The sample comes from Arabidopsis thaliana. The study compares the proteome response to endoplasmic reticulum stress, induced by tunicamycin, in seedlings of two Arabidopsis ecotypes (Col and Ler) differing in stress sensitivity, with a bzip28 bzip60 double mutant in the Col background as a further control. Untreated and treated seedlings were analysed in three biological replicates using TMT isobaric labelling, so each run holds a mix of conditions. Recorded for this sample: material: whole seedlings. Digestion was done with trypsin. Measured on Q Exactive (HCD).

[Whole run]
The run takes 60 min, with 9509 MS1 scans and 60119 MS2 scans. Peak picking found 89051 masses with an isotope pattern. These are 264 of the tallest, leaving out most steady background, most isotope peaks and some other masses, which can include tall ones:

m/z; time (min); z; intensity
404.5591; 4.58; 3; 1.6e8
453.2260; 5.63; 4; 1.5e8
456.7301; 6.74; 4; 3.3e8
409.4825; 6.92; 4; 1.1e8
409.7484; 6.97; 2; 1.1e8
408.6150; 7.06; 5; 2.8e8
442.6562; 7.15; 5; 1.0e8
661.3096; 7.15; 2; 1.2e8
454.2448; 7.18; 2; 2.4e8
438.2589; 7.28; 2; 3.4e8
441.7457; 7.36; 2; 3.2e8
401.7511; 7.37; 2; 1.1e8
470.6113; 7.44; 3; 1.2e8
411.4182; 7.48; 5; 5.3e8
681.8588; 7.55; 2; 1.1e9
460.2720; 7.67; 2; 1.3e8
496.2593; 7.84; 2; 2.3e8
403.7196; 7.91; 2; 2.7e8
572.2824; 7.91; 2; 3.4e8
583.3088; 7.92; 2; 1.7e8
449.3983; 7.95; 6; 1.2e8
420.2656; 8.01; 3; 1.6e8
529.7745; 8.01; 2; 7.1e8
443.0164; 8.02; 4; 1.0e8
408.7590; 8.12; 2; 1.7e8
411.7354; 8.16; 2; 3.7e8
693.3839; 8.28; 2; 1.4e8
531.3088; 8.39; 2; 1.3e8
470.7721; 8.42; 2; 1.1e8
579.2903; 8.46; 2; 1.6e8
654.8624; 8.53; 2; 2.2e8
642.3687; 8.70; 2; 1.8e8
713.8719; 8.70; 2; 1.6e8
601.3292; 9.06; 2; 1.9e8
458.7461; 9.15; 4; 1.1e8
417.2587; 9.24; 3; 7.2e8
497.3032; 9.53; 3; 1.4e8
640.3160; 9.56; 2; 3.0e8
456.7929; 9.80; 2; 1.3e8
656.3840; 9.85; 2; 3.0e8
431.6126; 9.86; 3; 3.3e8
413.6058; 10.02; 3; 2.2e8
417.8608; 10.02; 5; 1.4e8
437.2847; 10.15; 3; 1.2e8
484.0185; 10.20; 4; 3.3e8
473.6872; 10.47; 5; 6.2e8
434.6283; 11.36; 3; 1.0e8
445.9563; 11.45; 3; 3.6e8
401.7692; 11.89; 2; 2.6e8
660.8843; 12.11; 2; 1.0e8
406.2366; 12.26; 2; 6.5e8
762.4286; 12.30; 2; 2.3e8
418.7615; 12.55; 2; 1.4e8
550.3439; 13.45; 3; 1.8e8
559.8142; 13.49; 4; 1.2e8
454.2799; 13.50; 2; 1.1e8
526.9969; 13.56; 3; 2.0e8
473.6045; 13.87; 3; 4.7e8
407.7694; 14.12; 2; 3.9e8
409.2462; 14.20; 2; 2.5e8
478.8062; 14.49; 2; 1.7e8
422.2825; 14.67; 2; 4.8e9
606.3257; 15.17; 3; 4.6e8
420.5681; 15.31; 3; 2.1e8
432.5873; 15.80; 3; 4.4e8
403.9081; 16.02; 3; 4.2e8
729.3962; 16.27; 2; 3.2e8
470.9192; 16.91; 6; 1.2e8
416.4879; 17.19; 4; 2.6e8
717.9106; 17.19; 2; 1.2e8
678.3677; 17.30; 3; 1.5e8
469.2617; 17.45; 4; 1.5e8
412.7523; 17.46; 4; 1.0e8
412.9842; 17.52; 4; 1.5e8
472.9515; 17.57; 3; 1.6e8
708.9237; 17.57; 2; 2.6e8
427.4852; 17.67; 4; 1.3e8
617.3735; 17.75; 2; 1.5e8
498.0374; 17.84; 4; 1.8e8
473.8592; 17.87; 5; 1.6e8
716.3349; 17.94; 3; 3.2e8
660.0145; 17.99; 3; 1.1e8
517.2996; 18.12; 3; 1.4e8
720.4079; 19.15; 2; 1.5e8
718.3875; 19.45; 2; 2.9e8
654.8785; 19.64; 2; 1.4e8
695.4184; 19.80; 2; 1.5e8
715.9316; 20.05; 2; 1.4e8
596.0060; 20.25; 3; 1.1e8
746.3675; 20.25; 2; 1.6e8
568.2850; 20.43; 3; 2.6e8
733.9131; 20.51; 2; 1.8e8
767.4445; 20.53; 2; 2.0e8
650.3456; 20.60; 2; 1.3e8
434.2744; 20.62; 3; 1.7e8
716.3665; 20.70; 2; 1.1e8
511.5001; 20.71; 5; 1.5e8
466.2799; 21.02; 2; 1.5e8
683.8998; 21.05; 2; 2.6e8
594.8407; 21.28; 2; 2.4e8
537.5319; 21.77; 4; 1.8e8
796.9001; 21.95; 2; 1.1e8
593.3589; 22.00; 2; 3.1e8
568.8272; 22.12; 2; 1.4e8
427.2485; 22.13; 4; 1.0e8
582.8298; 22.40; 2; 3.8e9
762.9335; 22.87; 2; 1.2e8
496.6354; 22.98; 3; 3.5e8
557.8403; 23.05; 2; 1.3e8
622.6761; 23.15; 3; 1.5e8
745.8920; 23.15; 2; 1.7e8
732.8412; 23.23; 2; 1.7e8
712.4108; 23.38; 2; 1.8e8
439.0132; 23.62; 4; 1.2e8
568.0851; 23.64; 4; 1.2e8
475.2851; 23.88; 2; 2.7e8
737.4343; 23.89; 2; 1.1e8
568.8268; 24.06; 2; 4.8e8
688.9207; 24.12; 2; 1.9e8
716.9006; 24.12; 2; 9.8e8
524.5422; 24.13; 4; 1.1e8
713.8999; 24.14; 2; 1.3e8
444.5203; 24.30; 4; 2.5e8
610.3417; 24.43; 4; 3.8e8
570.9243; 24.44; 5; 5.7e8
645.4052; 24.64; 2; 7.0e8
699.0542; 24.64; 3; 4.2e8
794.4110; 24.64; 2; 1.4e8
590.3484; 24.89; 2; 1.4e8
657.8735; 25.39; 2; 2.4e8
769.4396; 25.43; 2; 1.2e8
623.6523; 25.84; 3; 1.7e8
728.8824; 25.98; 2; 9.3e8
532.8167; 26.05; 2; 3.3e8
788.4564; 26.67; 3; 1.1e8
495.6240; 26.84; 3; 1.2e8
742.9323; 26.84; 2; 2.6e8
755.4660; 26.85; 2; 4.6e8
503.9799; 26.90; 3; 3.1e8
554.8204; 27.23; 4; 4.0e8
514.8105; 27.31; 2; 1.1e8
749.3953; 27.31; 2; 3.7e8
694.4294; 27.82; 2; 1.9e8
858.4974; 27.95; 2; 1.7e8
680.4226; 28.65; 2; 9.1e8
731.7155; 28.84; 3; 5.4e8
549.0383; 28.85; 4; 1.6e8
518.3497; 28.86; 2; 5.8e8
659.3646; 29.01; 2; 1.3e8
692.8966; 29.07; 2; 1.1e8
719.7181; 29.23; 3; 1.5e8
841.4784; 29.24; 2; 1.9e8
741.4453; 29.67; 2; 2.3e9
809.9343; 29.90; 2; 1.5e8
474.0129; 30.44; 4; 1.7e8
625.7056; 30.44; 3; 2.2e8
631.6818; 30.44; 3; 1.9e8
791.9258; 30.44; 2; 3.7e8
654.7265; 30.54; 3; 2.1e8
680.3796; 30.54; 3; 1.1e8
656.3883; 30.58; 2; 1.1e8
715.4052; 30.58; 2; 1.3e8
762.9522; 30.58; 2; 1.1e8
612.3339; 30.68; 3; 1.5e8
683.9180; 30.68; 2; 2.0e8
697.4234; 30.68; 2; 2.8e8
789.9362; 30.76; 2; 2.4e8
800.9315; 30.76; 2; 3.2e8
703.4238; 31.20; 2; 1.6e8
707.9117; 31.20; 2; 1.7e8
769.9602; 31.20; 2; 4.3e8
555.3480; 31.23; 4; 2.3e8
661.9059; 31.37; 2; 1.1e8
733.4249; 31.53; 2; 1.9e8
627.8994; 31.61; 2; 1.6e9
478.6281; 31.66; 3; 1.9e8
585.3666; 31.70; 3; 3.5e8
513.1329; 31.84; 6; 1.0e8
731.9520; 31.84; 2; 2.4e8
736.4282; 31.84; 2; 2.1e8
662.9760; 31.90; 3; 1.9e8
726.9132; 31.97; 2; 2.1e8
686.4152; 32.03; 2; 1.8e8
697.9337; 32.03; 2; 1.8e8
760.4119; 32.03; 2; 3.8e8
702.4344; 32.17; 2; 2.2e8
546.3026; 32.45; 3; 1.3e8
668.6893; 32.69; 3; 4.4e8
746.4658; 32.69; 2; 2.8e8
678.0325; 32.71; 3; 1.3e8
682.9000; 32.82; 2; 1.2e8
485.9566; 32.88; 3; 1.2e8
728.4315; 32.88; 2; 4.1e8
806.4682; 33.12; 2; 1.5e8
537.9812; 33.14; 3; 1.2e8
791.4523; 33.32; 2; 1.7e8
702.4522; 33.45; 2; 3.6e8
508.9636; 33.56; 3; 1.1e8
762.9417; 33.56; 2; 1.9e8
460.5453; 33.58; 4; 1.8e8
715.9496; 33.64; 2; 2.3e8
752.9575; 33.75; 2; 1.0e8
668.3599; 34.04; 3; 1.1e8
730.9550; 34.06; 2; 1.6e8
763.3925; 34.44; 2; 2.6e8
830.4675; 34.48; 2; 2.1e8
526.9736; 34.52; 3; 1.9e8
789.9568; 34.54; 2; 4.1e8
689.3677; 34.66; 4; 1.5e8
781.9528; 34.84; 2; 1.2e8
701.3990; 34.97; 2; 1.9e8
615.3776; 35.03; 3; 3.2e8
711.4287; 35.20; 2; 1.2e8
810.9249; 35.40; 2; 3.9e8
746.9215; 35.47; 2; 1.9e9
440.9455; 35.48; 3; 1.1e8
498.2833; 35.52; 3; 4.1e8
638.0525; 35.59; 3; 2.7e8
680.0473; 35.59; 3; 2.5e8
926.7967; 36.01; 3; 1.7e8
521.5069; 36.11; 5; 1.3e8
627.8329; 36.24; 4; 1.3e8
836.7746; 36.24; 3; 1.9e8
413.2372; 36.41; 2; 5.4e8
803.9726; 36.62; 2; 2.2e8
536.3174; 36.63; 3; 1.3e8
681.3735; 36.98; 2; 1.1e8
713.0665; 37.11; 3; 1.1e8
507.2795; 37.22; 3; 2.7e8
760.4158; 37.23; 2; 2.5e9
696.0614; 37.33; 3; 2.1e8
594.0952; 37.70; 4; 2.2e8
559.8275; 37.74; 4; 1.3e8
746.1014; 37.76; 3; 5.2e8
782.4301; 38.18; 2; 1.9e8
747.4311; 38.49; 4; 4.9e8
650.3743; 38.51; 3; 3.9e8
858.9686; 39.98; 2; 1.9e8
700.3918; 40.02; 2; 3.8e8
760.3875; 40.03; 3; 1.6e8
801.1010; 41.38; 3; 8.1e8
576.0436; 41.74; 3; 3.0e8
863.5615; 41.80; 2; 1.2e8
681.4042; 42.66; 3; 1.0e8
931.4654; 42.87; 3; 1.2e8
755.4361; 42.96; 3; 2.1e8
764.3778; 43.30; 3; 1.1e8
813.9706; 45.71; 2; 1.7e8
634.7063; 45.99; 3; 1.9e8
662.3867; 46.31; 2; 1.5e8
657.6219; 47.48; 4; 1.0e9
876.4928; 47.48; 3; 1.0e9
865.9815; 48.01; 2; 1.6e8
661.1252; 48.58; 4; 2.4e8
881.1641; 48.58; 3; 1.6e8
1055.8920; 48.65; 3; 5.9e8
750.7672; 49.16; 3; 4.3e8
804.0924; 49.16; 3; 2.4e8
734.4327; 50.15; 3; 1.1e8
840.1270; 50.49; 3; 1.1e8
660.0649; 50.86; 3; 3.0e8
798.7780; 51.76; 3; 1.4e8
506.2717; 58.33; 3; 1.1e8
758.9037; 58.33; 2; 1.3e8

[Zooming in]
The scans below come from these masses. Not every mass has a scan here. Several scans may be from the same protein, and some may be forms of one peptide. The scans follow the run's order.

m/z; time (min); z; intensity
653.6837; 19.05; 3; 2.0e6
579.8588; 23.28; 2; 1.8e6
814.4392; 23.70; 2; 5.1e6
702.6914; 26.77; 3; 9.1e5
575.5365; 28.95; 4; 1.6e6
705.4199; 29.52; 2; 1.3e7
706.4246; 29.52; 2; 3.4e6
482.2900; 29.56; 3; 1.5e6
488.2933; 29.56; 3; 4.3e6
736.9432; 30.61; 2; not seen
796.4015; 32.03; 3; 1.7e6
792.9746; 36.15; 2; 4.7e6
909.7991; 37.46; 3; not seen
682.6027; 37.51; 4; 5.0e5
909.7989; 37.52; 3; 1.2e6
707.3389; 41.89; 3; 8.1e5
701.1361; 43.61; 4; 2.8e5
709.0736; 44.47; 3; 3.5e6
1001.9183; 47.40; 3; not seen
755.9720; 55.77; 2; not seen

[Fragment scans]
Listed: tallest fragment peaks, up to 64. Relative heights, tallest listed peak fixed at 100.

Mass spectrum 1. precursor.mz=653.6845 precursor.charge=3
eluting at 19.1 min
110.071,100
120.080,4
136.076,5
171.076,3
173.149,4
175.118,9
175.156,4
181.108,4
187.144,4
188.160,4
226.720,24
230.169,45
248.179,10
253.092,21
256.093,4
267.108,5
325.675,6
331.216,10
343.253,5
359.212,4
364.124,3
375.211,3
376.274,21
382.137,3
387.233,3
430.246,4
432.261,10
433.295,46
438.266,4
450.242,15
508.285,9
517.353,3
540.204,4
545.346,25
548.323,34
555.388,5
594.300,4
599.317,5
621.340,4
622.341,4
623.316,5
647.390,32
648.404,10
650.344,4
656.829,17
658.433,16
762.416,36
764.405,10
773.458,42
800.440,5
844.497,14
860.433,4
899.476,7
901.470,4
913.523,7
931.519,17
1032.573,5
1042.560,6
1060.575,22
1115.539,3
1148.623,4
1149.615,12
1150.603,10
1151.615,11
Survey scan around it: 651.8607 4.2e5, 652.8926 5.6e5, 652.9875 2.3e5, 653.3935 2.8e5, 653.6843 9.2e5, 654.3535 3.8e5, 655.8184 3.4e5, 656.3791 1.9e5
Likeliest peptide: [TMT6plex]-TTLIDASEHDVDGK[TMT6plex] 0.99
Source protein: PsbP-like protein 1, chloroplastic (PPL1, P82538)
Assigned peaks: Imm-H = 110.071, intact tag = 230.169, HD internal = 253.092, EH internal = 267.108, b1 = 331.216, EHD-H2O internal = 364.124, y1 = 376.274, EHD internal = 382.137, b2 = 432.261, y2 = 433.295, y6²⁺ = 450.242, a3 = 517.353, b3 = 545.346, y3 = 548.323, b9²⁺ = 599.317, y4 = 647.390, y4 iso1 = 648.404, b10²⁺ = 656.829, b4 = 658.433, y5 = 762.416, b5 = 773.458, b6 = 844.497, y6 = 899.476, b7-H2O = 913.523, b7 = 931.519, a8 = 1032.573, b8-H2O = 1042.560, b8 = 1060.575, y8 = 1115.539

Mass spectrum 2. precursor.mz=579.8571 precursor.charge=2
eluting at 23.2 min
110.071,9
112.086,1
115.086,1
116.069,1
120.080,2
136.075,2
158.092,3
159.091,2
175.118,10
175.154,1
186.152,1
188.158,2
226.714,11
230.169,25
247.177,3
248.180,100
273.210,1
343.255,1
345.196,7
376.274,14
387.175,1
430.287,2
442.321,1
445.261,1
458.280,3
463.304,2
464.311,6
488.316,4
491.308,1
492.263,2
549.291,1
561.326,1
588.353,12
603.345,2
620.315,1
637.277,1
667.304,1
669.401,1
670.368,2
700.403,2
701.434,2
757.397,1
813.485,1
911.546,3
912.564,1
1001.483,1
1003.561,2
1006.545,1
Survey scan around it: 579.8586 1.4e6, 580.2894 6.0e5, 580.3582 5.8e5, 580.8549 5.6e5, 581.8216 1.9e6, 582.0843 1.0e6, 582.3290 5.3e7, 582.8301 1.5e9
Likeliest peptide: unidentified

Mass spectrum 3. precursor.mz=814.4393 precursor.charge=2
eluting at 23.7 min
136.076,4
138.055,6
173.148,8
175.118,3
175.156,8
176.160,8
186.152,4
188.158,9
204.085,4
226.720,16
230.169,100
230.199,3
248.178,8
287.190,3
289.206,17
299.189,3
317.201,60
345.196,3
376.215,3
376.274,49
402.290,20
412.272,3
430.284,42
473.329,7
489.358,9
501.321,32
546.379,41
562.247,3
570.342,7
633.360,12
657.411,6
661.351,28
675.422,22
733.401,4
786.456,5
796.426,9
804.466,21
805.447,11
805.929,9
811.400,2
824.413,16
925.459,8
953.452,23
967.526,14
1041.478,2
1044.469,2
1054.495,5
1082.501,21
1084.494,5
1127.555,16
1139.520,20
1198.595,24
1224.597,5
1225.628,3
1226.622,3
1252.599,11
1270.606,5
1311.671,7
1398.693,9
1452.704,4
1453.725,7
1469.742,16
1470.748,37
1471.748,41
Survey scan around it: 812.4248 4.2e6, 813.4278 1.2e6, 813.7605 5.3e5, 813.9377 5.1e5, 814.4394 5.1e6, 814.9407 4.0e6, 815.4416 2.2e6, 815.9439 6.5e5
Likeliest peptide: [TMT6plex]-SIAC[Carbamidomethyl]YEEGLK[TMT6plex] 0.99
Source protein: Protein KINESIN LIGHT CHAIN-RELATED 1 (KLCR1, O81629)
Assigned peaks: Imm-Y = 136.076, intact tag = 230.169, a1 = 289.206, b1 = 317.201, y1 = 376.274, a2 = 402.290, b2-H2O = 412.272, b2 = 430.284, a3 = 473.329, y2 = 489.358, b3 = 501.321, y3 = 546.379, a4 = 633.360, y4-H2O = 657.411, b4 = 661.351, y4 = 675.422, y5-H2O = 786.456, a5 = 796.426, y5 = 804.466, parent-NH3²⁺ = 805.929, b5 = 824.413, a6 = 925.459, b6 = 953.452, y6 = 967.526, a7 = 1054.495, b7 = 1082.501, y7 = 1127.555, b8 = 1139.520, y8 = 1198.595, a9 = 1224.597, b9 = 1252.599, y9 = 1311.671

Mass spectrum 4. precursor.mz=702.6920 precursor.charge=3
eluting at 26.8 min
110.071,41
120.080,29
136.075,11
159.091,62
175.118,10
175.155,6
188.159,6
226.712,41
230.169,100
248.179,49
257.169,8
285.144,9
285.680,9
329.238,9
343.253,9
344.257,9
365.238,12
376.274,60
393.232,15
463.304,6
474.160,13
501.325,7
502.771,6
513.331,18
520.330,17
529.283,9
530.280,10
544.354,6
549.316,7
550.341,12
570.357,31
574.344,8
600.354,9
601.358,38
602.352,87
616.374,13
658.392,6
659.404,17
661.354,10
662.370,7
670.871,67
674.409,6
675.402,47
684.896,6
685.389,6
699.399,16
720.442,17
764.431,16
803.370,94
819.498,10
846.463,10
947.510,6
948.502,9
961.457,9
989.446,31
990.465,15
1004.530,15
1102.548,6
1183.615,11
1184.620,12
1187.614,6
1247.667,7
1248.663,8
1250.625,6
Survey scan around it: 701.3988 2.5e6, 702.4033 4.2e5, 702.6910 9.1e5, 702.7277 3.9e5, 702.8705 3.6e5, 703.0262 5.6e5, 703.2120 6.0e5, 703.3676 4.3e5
Likeliest peptide: [TMT6plex]-NGETGDWIGTFEGHK[TMT6plex] 0.99
Source protein: Serine-threonine kinase receptor-associated protein (At1g52730, Q9SSS7)
Assigned peaks: Imm-H = 110.071, Imm-F = 120.080, Imm-W = 159.091, intact tag = 230.169, y2²⁺ = 257.169, y3²⁺ = 285.680, y1 = 376.274, y7²⁺ = 502.771, y2 = 513.331, b3 = 530.280, y3 = 570.357, y4 = 699.399, b6 = 803.370, y5 = 846.463, y6 = 947.510, a7 = 961.457, b7 = 989.446, b7 iso1 = 990.465, y7 = 1004.530

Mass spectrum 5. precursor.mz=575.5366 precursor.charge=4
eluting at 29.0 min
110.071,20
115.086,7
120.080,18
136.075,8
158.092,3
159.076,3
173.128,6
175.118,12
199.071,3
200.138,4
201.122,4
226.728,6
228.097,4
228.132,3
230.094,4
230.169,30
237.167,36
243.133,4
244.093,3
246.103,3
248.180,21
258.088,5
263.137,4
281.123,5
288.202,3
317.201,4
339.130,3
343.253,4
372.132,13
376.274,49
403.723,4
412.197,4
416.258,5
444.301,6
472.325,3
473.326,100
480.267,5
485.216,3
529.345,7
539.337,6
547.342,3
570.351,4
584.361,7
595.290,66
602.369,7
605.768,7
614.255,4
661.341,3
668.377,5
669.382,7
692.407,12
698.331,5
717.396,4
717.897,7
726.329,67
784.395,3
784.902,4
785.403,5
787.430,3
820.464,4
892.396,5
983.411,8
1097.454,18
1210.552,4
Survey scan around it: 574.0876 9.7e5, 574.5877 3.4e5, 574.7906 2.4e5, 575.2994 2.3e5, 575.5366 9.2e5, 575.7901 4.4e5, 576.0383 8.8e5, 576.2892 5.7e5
Likeliest peptide: [TMT6plex]-SYDMPC[Carbamidomethyl]NIESASLEPK[TMT6plex] 0.99
Source protein: Serine-threonine kinase receptor-associated protein (At1g52730, Q9SSS7)
Assigned peaks: Imm-Y = 136.075, SA internal = 159.076, SL-CO internal = 173.128, NI-CO internal = 200.138, SL internal = 201.122, SAS-H2O internal = 228.097, NI internal = 228.132, PC[Carbamidomethyl]-CO internal = 230.094, intact tag = 230.169, y2²⁺ = 237.167, IE internal = 243.133, SAS internal = 246.103, PC[Carbamidomethyl] internal = 258.088, b1 = 317.201, PC[Carbamidomethyl]N internal = 372.132, y1 = 376.274, y2 = 473.326, b2 = 480.267, PC[Carbamidomethyl]NI internal = 485.216, y3-H2O = 584.361, b3 = 595.290, y3 = 602.369, PC[Carbamidomethyl]NIE internal = 614.255, a4 = 698.331, b4 = 726.329, b6 = 983.411, b7 = 1097.454

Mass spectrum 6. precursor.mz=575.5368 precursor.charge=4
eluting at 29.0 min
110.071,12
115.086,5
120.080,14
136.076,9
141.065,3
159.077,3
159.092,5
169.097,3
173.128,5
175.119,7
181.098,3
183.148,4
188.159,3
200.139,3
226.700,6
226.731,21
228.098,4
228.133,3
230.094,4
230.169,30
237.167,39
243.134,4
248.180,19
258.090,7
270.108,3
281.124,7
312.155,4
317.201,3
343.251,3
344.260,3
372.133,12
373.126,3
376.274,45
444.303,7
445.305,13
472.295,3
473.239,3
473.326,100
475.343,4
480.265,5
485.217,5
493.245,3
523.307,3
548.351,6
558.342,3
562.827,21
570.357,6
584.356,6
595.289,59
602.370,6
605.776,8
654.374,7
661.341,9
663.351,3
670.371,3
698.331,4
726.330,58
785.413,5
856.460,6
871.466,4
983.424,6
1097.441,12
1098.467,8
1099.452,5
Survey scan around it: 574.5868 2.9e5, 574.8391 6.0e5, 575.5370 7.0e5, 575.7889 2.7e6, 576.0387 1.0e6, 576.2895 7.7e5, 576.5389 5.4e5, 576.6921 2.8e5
Same precursor as scan 5 and at about the same time. Shared peaks include scan 5's b1, b2, b3, b4, y1, y2, y2²⁺ and y3.
Likeliest peptide: [TMT6plex]-SYDMPC[Carbamidomethyl]NIESASLEPK[TMT6plex] 0.99
Source protein: Serine-threonine kinase receptor-associated protein (At1g52730, Q9SSS7)
Assigned peaks: Imm-Y = 136.076, SA-H2O internal = 141.065, SA internal = 159.077, NI-CO internal = 200.139, NI internal = 228.133, PC[Carbamidomethyl]-CO internal = 230.094, intact tag = 230.169, y2²⁺ = 237.167, IE internal = 243.134, PC[Carbamidomethyl] internal = 258.090, b1 = 317.201, PC[Carbamidomethyl]N internal = 372.133, y1 = 376.274, y2 = 473.326, b2 = 480.265, PC[Carbamidomethyl]NI internal = 485.217, y3-H2O = 584.356, b3 = 595.289, y3 = 602.370, a4 = 698.331, b4 = 726.330

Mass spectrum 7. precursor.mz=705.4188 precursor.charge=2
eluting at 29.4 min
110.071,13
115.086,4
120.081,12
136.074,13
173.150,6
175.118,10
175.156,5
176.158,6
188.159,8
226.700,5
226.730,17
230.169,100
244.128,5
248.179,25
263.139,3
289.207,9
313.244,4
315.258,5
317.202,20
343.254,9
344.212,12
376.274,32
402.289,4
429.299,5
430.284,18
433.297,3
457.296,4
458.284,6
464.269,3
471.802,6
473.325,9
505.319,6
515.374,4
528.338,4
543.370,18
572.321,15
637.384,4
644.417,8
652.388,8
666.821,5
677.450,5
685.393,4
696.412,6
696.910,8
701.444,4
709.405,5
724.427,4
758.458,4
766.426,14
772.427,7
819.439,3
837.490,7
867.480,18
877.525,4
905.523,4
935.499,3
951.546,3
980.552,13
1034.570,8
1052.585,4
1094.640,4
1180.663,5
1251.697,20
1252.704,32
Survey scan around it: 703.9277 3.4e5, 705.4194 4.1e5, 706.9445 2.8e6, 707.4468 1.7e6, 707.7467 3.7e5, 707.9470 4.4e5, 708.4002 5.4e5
Likeliest peptide: [TMT6plex]-SLLTGGFEK[TMT6plex] 0.99
Source protein: Serine-threonine kinase receptor-associated protein (At1g52730, Q9SSS7)
Assigned peaks: Imm-F = 120.081, intact tag = 230.169, a1 = 289.207, b1 = 317.202, y1 = 376.274, a2 = 402.289, b2 = 430.284, y2 = 505.319, a3 = 515.374, b3 = 543.370, b4 = 644.417, y3 = 652.388, parent-H2O²⁺ = 696.412, parent-NH3²⁺ = 696.910, b5 = 701.444, y4 = 709.405, b6 = 758.458, y5 = 766.426, y6 = 867.480, a7 = 877.525, b7 = 905.523, y7 = 980.552, b8 = 1034.570

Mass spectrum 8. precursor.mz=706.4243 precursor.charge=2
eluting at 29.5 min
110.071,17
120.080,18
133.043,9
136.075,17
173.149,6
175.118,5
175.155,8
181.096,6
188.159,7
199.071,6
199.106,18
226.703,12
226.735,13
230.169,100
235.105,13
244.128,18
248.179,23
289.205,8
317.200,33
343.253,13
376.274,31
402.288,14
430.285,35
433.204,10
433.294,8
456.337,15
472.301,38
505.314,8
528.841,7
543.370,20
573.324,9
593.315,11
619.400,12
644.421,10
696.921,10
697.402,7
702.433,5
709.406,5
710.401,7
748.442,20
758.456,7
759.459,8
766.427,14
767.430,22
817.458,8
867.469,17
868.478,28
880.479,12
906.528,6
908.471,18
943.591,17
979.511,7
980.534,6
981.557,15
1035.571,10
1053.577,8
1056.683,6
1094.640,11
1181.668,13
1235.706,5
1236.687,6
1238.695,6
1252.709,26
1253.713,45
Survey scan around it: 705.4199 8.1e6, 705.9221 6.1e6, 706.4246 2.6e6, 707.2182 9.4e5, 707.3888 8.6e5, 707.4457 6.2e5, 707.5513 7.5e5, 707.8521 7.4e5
Likeliest peptide: [TMT6plex]-SLLTGGFEK[TMT6plex] picked at isotope +2 0.99
Source protein: Serine-threonine kinase receptor-associated protein (At1g52730, Q9SSS7)
Assigned peaks: Imm-F = 120.080, intact tag = 230.169, a1 = 289.205, b1 = 317.200, y1 = 376.274, a2 = 402.288, b2 = 430.285, y2 = 505.314, b3 = 543.370, b4 = 644.421, y4 = 709.406, y4 iso1 = 710.401, b6 = 758.456, b6 iso1 = 759.459, y5 = 766.427, y5 iso1 = 767.430, y6 = 867.469, y6 iso1 = 868.478

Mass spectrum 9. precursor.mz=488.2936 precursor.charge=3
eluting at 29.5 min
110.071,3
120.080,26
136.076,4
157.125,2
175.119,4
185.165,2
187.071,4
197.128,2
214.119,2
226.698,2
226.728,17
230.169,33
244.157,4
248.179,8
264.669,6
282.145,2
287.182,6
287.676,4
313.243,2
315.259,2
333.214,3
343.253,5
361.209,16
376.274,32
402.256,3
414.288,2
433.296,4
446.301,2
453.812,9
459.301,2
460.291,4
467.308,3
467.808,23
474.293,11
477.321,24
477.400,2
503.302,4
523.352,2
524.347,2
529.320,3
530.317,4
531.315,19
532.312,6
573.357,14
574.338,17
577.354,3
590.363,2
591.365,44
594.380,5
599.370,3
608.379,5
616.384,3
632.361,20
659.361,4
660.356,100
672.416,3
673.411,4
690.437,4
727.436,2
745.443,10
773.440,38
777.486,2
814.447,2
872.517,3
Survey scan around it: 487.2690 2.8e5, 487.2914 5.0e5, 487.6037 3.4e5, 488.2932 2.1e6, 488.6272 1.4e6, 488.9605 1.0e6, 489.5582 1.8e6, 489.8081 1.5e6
Likeliest peptide: [TMT6plex]-MIGELVNTK[TMT6plex] 0.99
Source protein: CobW C-terminal domain-containing protein (At1g80480, A0A654ESB2)
Assigned peaks: GE internal = 187.071, VN internal = 214.119, intact tag = 230.169, y3-H2O²⁺ = 287.182, y3-NH3²⁺ = 287.676, a1 = 333.214, b1 = 361.209, y1 = 376.274, a2 = 446.301, y2-NH3 = 460.291, b2 = 474.293, y2 = 477.321, b3 = 531.315, b3 iso1 = 532.312, y3-H2O = 573.357, y3-NH3 = 574.338, y3 = 591.365, a4 = 632.361, b4 = 660.356, y4-H2O = 672.416, y4-NH3 = 673.411, y4 = 690.437, a5 = 745.443, b5 = 773.440

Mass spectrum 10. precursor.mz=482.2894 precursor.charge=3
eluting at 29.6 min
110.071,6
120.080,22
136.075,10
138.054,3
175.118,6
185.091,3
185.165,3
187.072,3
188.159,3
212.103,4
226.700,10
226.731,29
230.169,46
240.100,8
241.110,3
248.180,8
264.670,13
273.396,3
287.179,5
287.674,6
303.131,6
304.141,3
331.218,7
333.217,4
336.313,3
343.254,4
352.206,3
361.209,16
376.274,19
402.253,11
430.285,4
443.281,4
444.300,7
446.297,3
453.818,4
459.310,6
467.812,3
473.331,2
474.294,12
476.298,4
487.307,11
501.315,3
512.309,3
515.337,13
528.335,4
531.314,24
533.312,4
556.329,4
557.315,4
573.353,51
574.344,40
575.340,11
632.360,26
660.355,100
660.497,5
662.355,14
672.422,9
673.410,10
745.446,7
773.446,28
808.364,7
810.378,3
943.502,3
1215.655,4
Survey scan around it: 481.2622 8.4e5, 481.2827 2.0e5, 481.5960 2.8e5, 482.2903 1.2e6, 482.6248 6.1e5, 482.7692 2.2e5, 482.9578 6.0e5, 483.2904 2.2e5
Compared with scan 9, the neutral mass is about 18.01 Da lighter. The peaks in common include that scan's b1, b2, b3, b4, b5 and y1. Shifted by that mass: scan 9's y2 to 459.310, y3 to 573.353, y4 to 672.422.
Likeliest peptide: [TMT6plex]-MIGELVNT[Dehydrated]K[TMT6plex] 0.90
Source protein: CobW C-terminal domain-containing protein (At1g80480, A0A654ESB2)
Assigned peaks: GE internal = 187.072, intact tag = 230.169, y3²⁺ = 287.179, a1 = 333.217, b1 = 361.209, y1 = 376.274, a2 = 446.297, y2 = 459.310, b2 = 474.294, b3 = 531.314, y3-NH3 = 556.329, y3 = 573.353, a4 = 632.360, b4 = 660.355, y4 = 672.422, a5 = 745.446, b5 = 773.446

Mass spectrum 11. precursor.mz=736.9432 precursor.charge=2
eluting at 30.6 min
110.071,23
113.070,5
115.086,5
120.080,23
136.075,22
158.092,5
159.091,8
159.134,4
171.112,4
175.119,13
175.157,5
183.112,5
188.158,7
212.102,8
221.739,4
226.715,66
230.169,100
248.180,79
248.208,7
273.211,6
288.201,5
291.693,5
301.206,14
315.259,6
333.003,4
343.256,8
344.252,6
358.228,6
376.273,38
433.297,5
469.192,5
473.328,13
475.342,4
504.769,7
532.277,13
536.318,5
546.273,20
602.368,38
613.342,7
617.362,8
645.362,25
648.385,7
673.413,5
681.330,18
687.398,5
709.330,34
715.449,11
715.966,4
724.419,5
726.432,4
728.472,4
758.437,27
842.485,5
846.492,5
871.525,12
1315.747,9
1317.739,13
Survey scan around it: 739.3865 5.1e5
Likeliest peptide: [TMT6plex]-AAC[Carbamidomethyl]LILPEK[TMT6plex] 0.85
Source protein: Ubiquitin carboxyl-terminal hydrolase 23 (UBP23, Q9FPS4)
Assigned peaks: intact tag = 230.169, a1 = 273.211, b1 = 301.206, a2 = 344.252, y4²⁺ = 358.228, y1 = 376.273, b3 = 532.277, y3 = 602.368, a4 = 617.362, b4 = 645.362, y4 = 715.449, b5 = 758.437, b6 = 871.525

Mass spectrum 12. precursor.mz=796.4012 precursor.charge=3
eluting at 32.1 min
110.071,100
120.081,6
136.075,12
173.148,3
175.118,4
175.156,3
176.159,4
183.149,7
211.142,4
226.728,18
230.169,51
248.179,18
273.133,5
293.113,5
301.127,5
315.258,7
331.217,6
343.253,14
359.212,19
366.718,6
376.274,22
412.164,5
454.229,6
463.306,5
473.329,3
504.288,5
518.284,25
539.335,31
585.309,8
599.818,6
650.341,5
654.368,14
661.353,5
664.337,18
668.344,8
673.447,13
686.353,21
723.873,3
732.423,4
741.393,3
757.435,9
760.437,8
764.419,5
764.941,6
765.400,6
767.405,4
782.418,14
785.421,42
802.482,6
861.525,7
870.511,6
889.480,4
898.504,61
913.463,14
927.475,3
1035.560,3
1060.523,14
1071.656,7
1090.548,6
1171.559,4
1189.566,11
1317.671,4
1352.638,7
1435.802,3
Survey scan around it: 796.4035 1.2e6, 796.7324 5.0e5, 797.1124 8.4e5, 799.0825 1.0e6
Likeliest peptide: [TMT6plex]-EPETVLHYEFMQDYK[TMT6plex] 0.99
Source protein: 7-hydroxymethyl chlorophyll a reductase, chloroplastic (HCAR, Q8GS60)
Assigned peaks: Imm-H = 110.071, Imm-F = 120.081, Imm-Y = 136.075, intact tag = 230.169, HY-CO internal = 273.133, YE internal = 293.113, HY internal = 301.127, a1 = 331.217, b1 = 359.212, y1 = 376.274, b7²⁺ = 518.284, y2 = 539.335, b3 = 585.309, b8²⁺ = 599.818, y3 = 654.368, b9²⁺ = 664.337, b4-H2O = 668.344, b4 = 686.353, a5 = 757.435, y4-H2O = 764.419, y4-NH3 = 765.400, b5-H2O = 767.405, y4 = 782.418, b5 = 785.421, a6 = 870.511, b6 = 898.504, y5 = 913.463, b7 = 1035.560, y6 = 1060.523, y7-H2O = 1171.559, y7 = 1189.566, y8 = 1352.638

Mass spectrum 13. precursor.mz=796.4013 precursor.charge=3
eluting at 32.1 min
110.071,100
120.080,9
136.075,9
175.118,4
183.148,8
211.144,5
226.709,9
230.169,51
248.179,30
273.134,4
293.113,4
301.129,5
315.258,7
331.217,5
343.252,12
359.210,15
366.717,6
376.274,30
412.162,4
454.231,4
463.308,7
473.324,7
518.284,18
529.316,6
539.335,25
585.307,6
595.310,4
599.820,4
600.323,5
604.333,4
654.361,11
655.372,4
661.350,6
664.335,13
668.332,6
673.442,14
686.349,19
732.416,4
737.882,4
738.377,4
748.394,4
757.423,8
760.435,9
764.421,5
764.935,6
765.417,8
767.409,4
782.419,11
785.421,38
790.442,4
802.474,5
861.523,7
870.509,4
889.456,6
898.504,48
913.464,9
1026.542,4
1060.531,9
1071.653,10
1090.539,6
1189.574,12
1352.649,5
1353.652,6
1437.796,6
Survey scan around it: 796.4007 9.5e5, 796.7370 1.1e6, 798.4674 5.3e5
The same precursor as scan 12 and at about the same time. Recurring here: that scan's y1, y2, y3, y4, y5, y6, y7 and y8.
Likeliest peptide: [TMT6plex]-EPETVLHYEFMQDYK[TMT6plex] 0.99
Source protein: 7-hydroxymethyl chlorophyll a reductase, chloroplastic (HCAR, Q8GS60)
Assigned peaks: Imm-H = 110.071, Imm-F = 120.080, Imm-Y = 136.075, intact tag = 230.169, HY-CO internal = 273.134, YE internal = 293.113, HY internal = 301.129, a1 = 331.217, b1 = 359.210, y1 = 376.274, b7²⁺ = 518.284, y2 = 539.335, b3 = 585.307, b8²⁺ = 599.820, b8²⁺ iso1 = 600.323, y3 = 654.361, y3 iso1 = 655.372, b9²⁺ = 664.335, b4-H2O = 668.332, b4 = 686.349, b10²⁺ = 737.882, b10²⁺ iso1 = 738.377, a5 = 757.423, y4-H2O = 764.421, b5-H2O = 767.409, y4 = 782.419, b5 = 785.421, a6 = 870.509, b6 = 898.504, y5 = 913.464, y6 = 1060.531, y7 = 1189.574, y8 = 1352.649, y8 iso1 = 1353.652

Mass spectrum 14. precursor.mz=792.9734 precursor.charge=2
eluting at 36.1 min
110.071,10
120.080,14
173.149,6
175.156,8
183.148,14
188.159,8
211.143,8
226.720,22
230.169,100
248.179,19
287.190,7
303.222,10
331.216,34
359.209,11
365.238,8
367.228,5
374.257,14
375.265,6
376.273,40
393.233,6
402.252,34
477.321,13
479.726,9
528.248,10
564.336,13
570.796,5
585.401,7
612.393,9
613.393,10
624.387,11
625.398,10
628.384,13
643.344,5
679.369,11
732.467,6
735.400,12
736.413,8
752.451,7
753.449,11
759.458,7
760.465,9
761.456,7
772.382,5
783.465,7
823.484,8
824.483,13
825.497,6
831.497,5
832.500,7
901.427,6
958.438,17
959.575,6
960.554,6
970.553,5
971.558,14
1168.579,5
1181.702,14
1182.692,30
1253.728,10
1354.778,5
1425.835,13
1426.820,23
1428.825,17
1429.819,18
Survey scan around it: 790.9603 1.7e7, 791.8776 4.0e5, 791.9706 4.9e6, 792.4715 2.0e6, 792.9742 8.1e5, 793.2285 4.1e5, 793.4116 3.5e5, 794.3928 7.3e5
Likeliest peptide: unassigned

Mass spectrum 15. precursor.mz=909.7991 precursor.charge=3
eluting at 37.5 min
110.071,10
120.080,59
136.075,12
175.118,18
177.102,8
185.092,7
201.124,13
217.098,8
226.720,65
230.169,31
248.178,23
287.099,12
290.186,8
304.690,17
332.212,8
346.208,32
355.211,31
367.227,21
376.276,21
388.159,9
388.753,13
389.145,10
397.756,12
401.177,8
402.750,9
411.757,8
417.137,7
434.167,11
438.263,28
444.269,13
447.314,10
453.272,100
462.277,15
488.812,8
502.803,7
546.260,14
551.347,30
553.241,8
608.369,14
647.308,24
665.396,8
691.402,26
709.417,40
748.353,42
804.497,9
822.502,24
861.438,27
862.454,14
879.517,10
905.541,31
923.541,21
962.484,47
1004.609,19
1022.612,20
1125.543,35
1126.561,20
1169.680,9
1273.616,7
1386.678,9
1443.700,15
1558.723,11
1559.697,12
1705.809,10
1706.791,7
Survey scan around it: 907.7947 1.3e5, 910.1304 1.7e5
Likeliest peptide: [TMT6plex]-HALGTITVFN[Deamidated]GNFYTLTTGANER 0.90
Source protein: PsbP-like protein 1, chloroplastic (PPL1, P82538)
Assigned peaks: Imm-H = 110.071, Imm-F = 120.080, Imm-Y = 136.075, y1 = 175.118, TV internal = 201.124, intact tag = 230.169, N[Deamidated]GN internal = 287.099, b4²⁺ = 304.690, b5-H2O²⁺ = 346.208, b5²⁺ = 355.211, b1 = 367.227, y3-NH3 = 401.177, b6-H2O²⁺ = 402.750, b6²⁺ = 411.757, FN[Deamidated]GN internal = 434.167, b2 = 438.263, b7-H2O²⁺ = 453.272, b7²⁺ = 462.277, b8-H2O²⁺ = 502.803, y5 = 546.260, b3 = 551.347, b4 = 608.369, y6 = 647.308, b5-H2O = 691.402, b5 = 709.417, y7 = 748.353, b6-H2O = 804.497, b6 = 822.502, y8 = 861.438, y8 iso1 = 862.454, b7-H2O = 905.541, b7 = 923.541, y9 = 962.484, b8-H2O = 1004.609, b8 = 1022.612, y10 = 1125.543, y10 iso1 = 1126.561, b9 = 1169.680, y14 = 1558.723

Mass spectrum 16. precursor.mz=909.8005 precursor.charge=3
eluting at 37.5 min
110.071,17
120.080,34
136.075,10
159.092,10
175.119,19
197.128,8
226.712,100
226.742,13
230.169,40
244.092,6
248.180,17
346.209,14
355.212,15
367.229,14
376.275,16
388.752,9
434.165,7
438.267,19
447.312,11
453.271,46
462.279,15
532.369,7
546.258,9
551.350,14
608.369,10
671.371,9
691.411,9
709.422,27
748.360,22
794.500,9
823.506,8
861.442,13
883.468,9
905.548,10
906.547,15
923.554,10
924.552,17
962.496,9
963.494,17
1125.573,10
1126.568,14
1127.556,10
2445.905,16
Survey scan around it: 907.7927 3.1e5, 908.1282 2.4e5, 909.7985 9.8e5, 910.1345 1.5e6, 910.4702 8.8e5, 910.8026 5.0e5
The same precursor as scan 15 and at about the same time. Shared peaks include scan 15's b5²⁺, b7, b7²⁺, y1, y5, y7, y8 and y9.
Likeliest peptide: [TMT6plex]-HALGTITVFN[Deamidated]GNFYTLTTGANER 0.90
Source protein: PsbP-like protein 1, chloroplastic (PPL1, P82538)
Assigned peaks: Imm-H = 110.071, Imm-F = 120.080, Imm-Y = 136.075, y1 = 175.119, intact tag = 230.169, NE internal = 244.092, b5-H2O²⁺ = 346.209, b5²⁺ = 355.212, b1 = 367.229, FN[Deamidated]GN internal = 434.165, b2 = 438.267, b7-H2O²⁺ = 453.271, b7²⁺ = 462.279, y5 = 546.258, b3 = 551.350, b4 = 608.369, b11²⁺ = 671.371, b5-H2O = 691.411, b5 = 709.422, y7 = 748.360, y8 = 861.442, b14²⁺ = 883.468, b7-H2O = 905.548, b7 = 923.554, y9 = 962.496, y10 = 1125.573

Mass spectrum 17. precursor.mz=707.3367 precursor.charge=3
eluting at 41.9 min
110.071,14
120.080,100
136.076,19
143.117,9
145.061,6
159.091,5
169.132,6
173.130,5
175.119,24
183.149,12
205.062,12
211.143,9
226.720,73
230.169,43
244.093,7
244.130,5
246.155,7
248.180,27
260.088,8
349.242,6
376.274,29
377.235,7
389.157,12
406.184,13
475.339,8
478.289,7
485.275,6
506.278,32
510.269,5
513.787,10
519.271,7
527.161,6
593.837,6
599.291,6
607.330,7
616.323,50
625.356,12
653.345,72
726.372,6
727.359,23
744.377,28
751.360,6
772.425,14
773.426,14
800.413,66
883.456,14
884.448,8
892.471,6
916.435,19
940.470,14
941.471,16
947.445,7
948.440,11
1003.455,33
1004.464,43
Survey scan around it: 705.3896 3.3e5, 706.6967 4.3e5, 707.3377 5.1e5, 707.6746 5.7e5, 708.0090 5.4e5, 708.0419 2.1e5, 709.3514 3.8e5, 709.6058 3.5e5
Likeliest peptide: [TMT6plex]-FEFFM[Oxidation]GLSGDQPIC[Carbamidomethyl]AR 0.99
Source protein: Methionine S-methyltransferase (MMT1, Q9LTB2)
Assigned peaks: Imm-F = 120.080, SG internal = 145.061, y1 = 175.119, PI-CO internal = 183.149, M[Oxidation]G internal = 205.062, PI internal = 211.143, intact tag = 230.169, DQ internal = 244.093, y2 = 246.155, SGD internal = 260.088, a1 = 349.242, b1 = 377.235, y3-NH3 = 389.157, y3 = 406.184, a2 = 478.289, b2 = 506.278, y4 = 519.271, y5-NH3 = 599.291, y5 = 616.323, a3 = 625.356, b3 = 653.345, y6-NH3 = 727.359, y6 = 744.377, a4 = 772.425, a4 iso1 = 773.426, b4 = 800.413, b5-CH4SO = 883.456, b5-CH4SO iso1 = 884.448, y8 = 916.435, b6-CH4SO = 940.470, b6-CH4SO iso1 = 941.471, b5 = 947.445, y9 = 1003.455, b6 = 1004.464

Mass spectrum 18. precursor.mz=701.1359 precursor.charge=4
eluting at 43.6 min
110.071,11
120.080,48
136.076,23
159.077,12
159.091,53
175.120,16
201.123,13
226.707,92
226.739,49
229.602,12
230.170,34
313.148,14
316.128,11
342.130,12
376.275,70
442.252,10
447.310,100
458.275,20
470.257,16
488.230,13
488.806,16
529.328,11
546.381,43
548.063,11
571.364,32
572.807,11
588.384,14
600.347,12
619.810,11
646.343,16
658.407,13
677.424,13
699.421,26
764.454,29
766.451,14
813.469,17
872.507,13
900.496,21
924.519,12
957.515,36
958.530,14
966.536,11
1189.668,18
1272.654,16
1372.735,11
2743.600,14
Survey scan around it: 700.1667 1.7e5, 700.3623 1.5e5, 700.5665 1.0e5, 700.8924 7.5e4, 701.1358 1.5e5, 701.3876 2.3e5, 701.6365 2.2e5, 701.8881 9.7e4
Likeliest peptide: [TMT6plex]-EVLQNSGWEVIQPSAGISMVAK[TMT6plex] 0.99
Source protein: Methionine S-methyltransferase (MMT1, Q9LTB2)
Assigned peaks: SA internal = 159.077, Imm-W = 159.091, IS internal = 201.123, intact tag = 230.170, QPS internal = 313.148, WE internal = 316.128, y1 = 376.275, y2 = 447.310, b2 = 458.275, EVIQ internal = 470.257, y3 = 546.381, b3 = 571.364, y4 = 677.424, b4 = 699.421, y5 = 764.454, b5 = 813.469, a6 = 872.507, b6 = 900.496, b7 = 957.515, b7 iso1 = 958.530, y10 = 1189.668, b9 = 1272.654

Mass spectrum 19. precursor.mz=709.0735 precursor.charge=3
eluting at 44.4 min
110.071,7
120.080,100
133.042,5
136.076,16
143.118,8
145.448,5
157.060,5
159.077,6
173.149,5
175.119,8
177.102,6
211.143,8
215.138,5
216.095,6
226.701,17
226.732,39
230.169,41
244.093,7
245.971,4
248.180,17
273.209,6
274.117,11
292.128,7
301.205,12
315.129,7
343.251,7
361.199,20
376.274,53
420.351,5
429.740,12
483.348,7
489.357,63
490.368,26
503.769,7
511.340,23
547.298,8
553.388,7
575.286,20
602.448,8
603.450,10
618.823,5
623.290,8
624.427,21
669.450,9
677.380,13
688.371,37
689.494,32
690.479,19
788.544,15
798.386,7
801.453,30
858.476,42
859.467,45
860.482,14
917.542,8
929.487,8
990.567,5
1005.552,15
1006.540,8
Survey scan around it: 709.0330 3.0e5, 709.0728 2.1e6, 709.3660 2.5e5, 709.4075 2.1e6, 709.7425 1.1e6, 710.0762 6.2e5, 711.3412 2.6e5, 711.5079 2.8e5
Likeliest peptide: [TMT6plex]-SEEIIGFSSSAVSILK[TMT6plex] 0.99
Source protein: Methionine S-methyltransferase (MMT1, Q9LTB2)
Assigned peaks: Imm-F = 120.080, SA internal = 159.077, intact tag = 230.169, GFS-H2O internal = 274.117, GFS internal = 292.128, y1 = 376.274, y2 = 489.357, y2 iso1 = 490.368, a3 = 547.298, b3 = 575.286, y3 = 602.448, b4 = 688.371, y5 = 788.544, b5 = 801.453, b6 = 858.476, b6 iso1 = 859.467, b6 iso2 = 860.482, b7 = 1005.552, b7 iso1 = 1006.540

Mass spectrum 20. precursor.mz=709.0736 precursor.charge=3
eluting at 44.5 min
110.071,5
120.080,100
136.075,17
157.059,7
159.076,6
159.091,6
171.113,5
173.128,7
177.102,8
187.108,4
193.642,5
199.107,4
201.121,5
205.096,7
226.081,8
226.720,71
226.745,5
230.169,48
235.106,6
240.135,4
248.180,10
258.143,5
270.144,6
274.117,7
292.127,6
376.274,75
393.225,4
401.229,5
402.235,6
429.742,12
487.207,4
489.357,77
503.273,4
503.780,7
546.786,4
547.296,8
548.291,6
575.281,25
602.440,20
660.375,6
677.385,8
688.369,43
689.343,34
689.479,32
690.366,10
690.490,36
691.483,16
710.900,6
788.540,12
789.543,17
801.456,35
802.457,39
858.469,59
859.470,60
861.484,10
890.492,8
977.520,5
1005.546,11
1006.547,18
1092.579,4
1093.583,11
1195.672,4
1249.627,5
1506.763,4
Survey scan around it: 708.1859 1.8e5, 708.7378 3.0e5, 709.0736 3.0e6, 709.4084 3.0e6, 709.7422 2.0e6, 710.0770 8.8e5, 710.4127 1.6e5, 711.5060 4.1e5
Same precursor as scan 19 and at about the same time. Recurring here: scan 19's b4, b5, b6, b7, y1, y2, y3 and y5.
Likeliest peptide: [TMT6plex]-SEEIIGFSSSAVSILK[TMT6plex] 0.99
Source protein: Methionine S-methyltransferase (MMT1, Q9LTB2)
Assigned peaks: Imm-F = 120.080, SA internal = 159.076, IG internal = 171.113, SI-CO internal = 173.128, GF-CO internal = 177.102, VS internal = 187.108, SI internal = 201.121, GF internal = 205.096, intact tag = 230.169, FS internal = 235.106, SAV-H2O internal = 240.135, SAV internal = 258.143, GFS-H2O internal = 274.117, GFS internal = 292.127, y1 = 376.274, y2 = 489.357, a3 = 547.296, a3 iso1 = 548.291, b3 = 575.281, y3 = 602.440, a4 = 660.375, b4 = 688.369, y4 = 689.479, y12-NH3²⁺ = 710.900, y5 = 788.540, b5 = 801.456, b6 = 858.469, b6 iso1 = 859.470, b7 = 1005.546, b8 = 1092.579

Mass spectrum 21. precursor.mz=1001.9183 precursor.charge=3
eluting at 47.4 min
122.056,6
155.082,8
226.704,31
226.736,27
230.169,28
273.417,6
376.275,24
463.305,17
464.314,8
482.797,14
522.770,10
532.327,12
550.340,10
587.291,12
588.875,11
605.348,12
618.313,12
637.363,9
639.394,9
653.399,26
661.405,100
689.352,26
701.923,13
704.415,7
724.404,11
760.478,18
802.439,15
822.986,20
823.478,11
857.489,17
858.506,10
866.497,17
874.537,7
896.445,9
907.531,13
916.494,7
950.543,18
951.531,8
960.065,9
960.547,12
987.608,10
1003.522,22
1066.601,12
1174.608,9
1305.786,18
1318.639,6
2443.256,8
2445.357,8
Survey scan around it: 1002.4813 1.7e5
Likeliest peptide: [TMT6plex]-VYK[TMT6plex]DVIEPLESVSVNLVPTSK[TMT6plex] 0.99
Source protein: PsbP-like protein 1, chloroplastic (PPL1, P82538)
Assigned peaks: intact tag = 230.169, y1 = 376.275, y2 = 463.305, a2 = 464.314, b4²⁺ = 482.797, b5²⁺ = 532.327, b6²⁺ = 588.875, b7²⁺ = 653.399, y4 = 661.405, b8²⁺ = 701.923, y5 = 760.478, b10²⁺ = 822.986, b10²⁺ iso1 = 823.478, b11-H2O²⁺ = 857.489, b11²⁺ = 866.497, b12-NH3²⁺ = 907.531, b13-H2O²⁺ = 950.543, y7 = 987.608, b7 = 1305.786

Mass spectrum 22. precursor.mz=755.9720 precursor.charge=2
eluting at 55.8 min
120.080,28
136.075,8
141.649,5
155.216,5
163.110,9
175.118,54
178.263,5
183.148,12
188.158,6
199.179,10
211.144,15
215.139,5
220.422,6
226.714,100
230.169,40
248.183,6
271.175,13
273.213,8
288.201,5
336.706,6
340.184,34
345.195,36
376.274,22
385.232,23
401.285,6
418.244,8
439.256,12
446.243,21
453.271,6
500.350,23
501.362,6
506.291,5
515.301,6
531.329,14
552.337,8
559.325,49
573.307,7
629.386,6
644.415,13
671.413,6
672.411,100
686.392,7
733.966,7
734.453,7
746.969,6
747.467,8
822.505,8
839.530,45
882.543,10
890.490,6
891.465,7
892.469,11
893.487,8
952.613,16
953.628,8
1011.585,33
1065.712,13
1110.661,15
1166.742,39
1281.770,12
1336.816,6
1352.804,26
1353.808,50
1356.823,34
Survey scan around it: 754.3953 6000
Likeliest peptide: [TMT6plex]-DTLLPLEVLLR 0.99
Source protein: E3 ubiquitin-protein ligase listerin (At5g58410, Q9FGI1)
Assigned peaks: y1 = 175.118, LP-CO internal = 183.148, LP internal = 211.144, TL internal = 215.139, intact tag = 230.169, y2-NH3 = 271.175, y2 = 288.201, PLE internal = 340.184, b1 = 345.195, y3 = 401.285, a2 = 418.244, PLEV internal = 439.256, b2 = 446.243, LPLE internal = 453.271, y4 = 500.350, a3 = 531.329, PLEVL internal = 552.337, b3 = 559.325, y5 = 629.386, a4 = 644.415, b4 = 672.411, parent-H2O²⁺ = 746.969, parent-H2O²⁺ iso1 = 747.467, y7-NH3 = 822.505, y7 = 839.530, b6 = 882.543, y8 = 952.613, y8 iso1 = 953.628, b7 = 1011.585, b8 = 1110.661, y10 = 1166.742, b10 = 1336.816

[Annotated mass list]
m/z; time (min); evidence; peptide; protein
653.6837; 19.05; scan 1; [TMT6plex]-TTLIDASEHDVDGK[TMT6plex]; PPL1
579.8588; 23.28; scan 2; not assigned; -
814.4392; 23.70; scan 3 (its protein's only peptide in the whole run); [TMT6plex]-SIAC[Carbamidomethyl]YEEGLK[TMT6plex]; KLCR1 (rests on one peptide)
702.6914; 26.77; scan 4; [TMT6plex]-NGETGDWIGTFEGHK[TMT6plex]; Serine-threonine kinase receptor-associated protein (Q9SSS7)
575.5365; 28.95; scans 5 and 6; [TMT6plex]-SYDMPC[Carbamidomethyl]NIESASLEPK[TMT6plex]; Serine-threonine kinase receptor-associated protein (Q9SSS7)
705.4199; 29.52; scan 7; [TMT6plex]-SLLTGGFEK[TMT6plex]; Serine-threonine kinase receptor-associated protein (Q9SSS7)
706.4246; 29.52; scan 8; [TMT6plex]-SLLTGGFEK[TMT6plex] picked at isotope +2; Serine-threonine kinase receptor-associated protein (Q9SSS7)
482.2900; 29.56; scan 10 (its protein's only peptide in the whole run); [TMT6plex]-MIGELVNT[Dehydrated]K[TMT6plex]; CobW C-terminal domain-containing protein (A0A654ESB2) (rests on one peptide)
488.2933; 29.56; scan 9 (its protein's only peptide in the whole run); [TMT6plex]-MIGELVNTK[TMT6plex]; CobW C-terminal domain-containing protein (A0A654ESB2) (rests on one peptide)
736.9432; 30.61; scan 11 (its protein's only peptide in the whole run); [TMT6plex]-AAC[Carbamidomethyl]LILPEK[TMT6plex]; UBP23 (rests on one peptide)
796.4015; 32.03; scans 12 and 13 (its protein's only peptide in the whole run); [TMT6plex]-EPETVLHYEFMQDYK[TMT6plex]; HCAR (rests on one peptide)
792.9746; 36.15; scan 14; not assigned; -
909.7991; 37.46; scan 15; [TMT6plex]-HALGTITVFN[Deamidated]GNFYTLTTGANER; PPL1
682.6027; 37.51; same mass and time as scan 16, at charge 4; [TMT6plex]-HALGTITVFN[Deamidated]GNFYTLTTGANER; PPL1
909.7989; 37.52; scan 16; [TMT6plex]-HALGTITVFN[Deamidated]GNFYTLTTGANER; PPL1
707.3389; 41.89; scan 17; [TMT6plex]-FEFFM[Oxidation]GLSGDQPIC[Carbamidomethyl]AR; MMT1
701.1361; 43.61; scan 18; [TMT6plex]-EVLQNSGWEVIQPSAGISMVAK[TMT6plex]; MMT1
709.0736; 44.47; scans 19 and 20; [TMT6plex]-SEEIIGFSSSAVSILK[TMT6plex]; MMT1
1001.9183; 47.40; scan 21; [TMT6plex]-VYK[TMT6plex]DVIEPLESVSVNLVPTSK[TMT6plex]; PPL1
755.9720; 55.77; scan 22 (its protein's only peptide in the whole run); [TMT6plex]-DTLLPLEVLLR; At5g58410 (rests on one peptide)

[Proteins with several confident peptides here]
- Scans 1, 15, 16 and 21: 3 peptides of PsbP-like protein 1, chloroplastic (PPL1, P82538). These scans cover residues 110-130, 158-171 and 188-210 of its 230 residues.
- Scans 4, 5, 6, 7 and 8: 3 peptides of Serine-threonine kinase receptor-associated protein (At1g52730, Q9SSS7). These scans cover residues 47-61, 116-124 and 223-238 of its 343 residues.
- Scans 17, 18, 19 and 20: 3 peptides of Methionine S-methyltransferase (MMT1, Q9LTB2). These scans cover residues 324-339, 665-680 and 972-993 of its 1071 residues.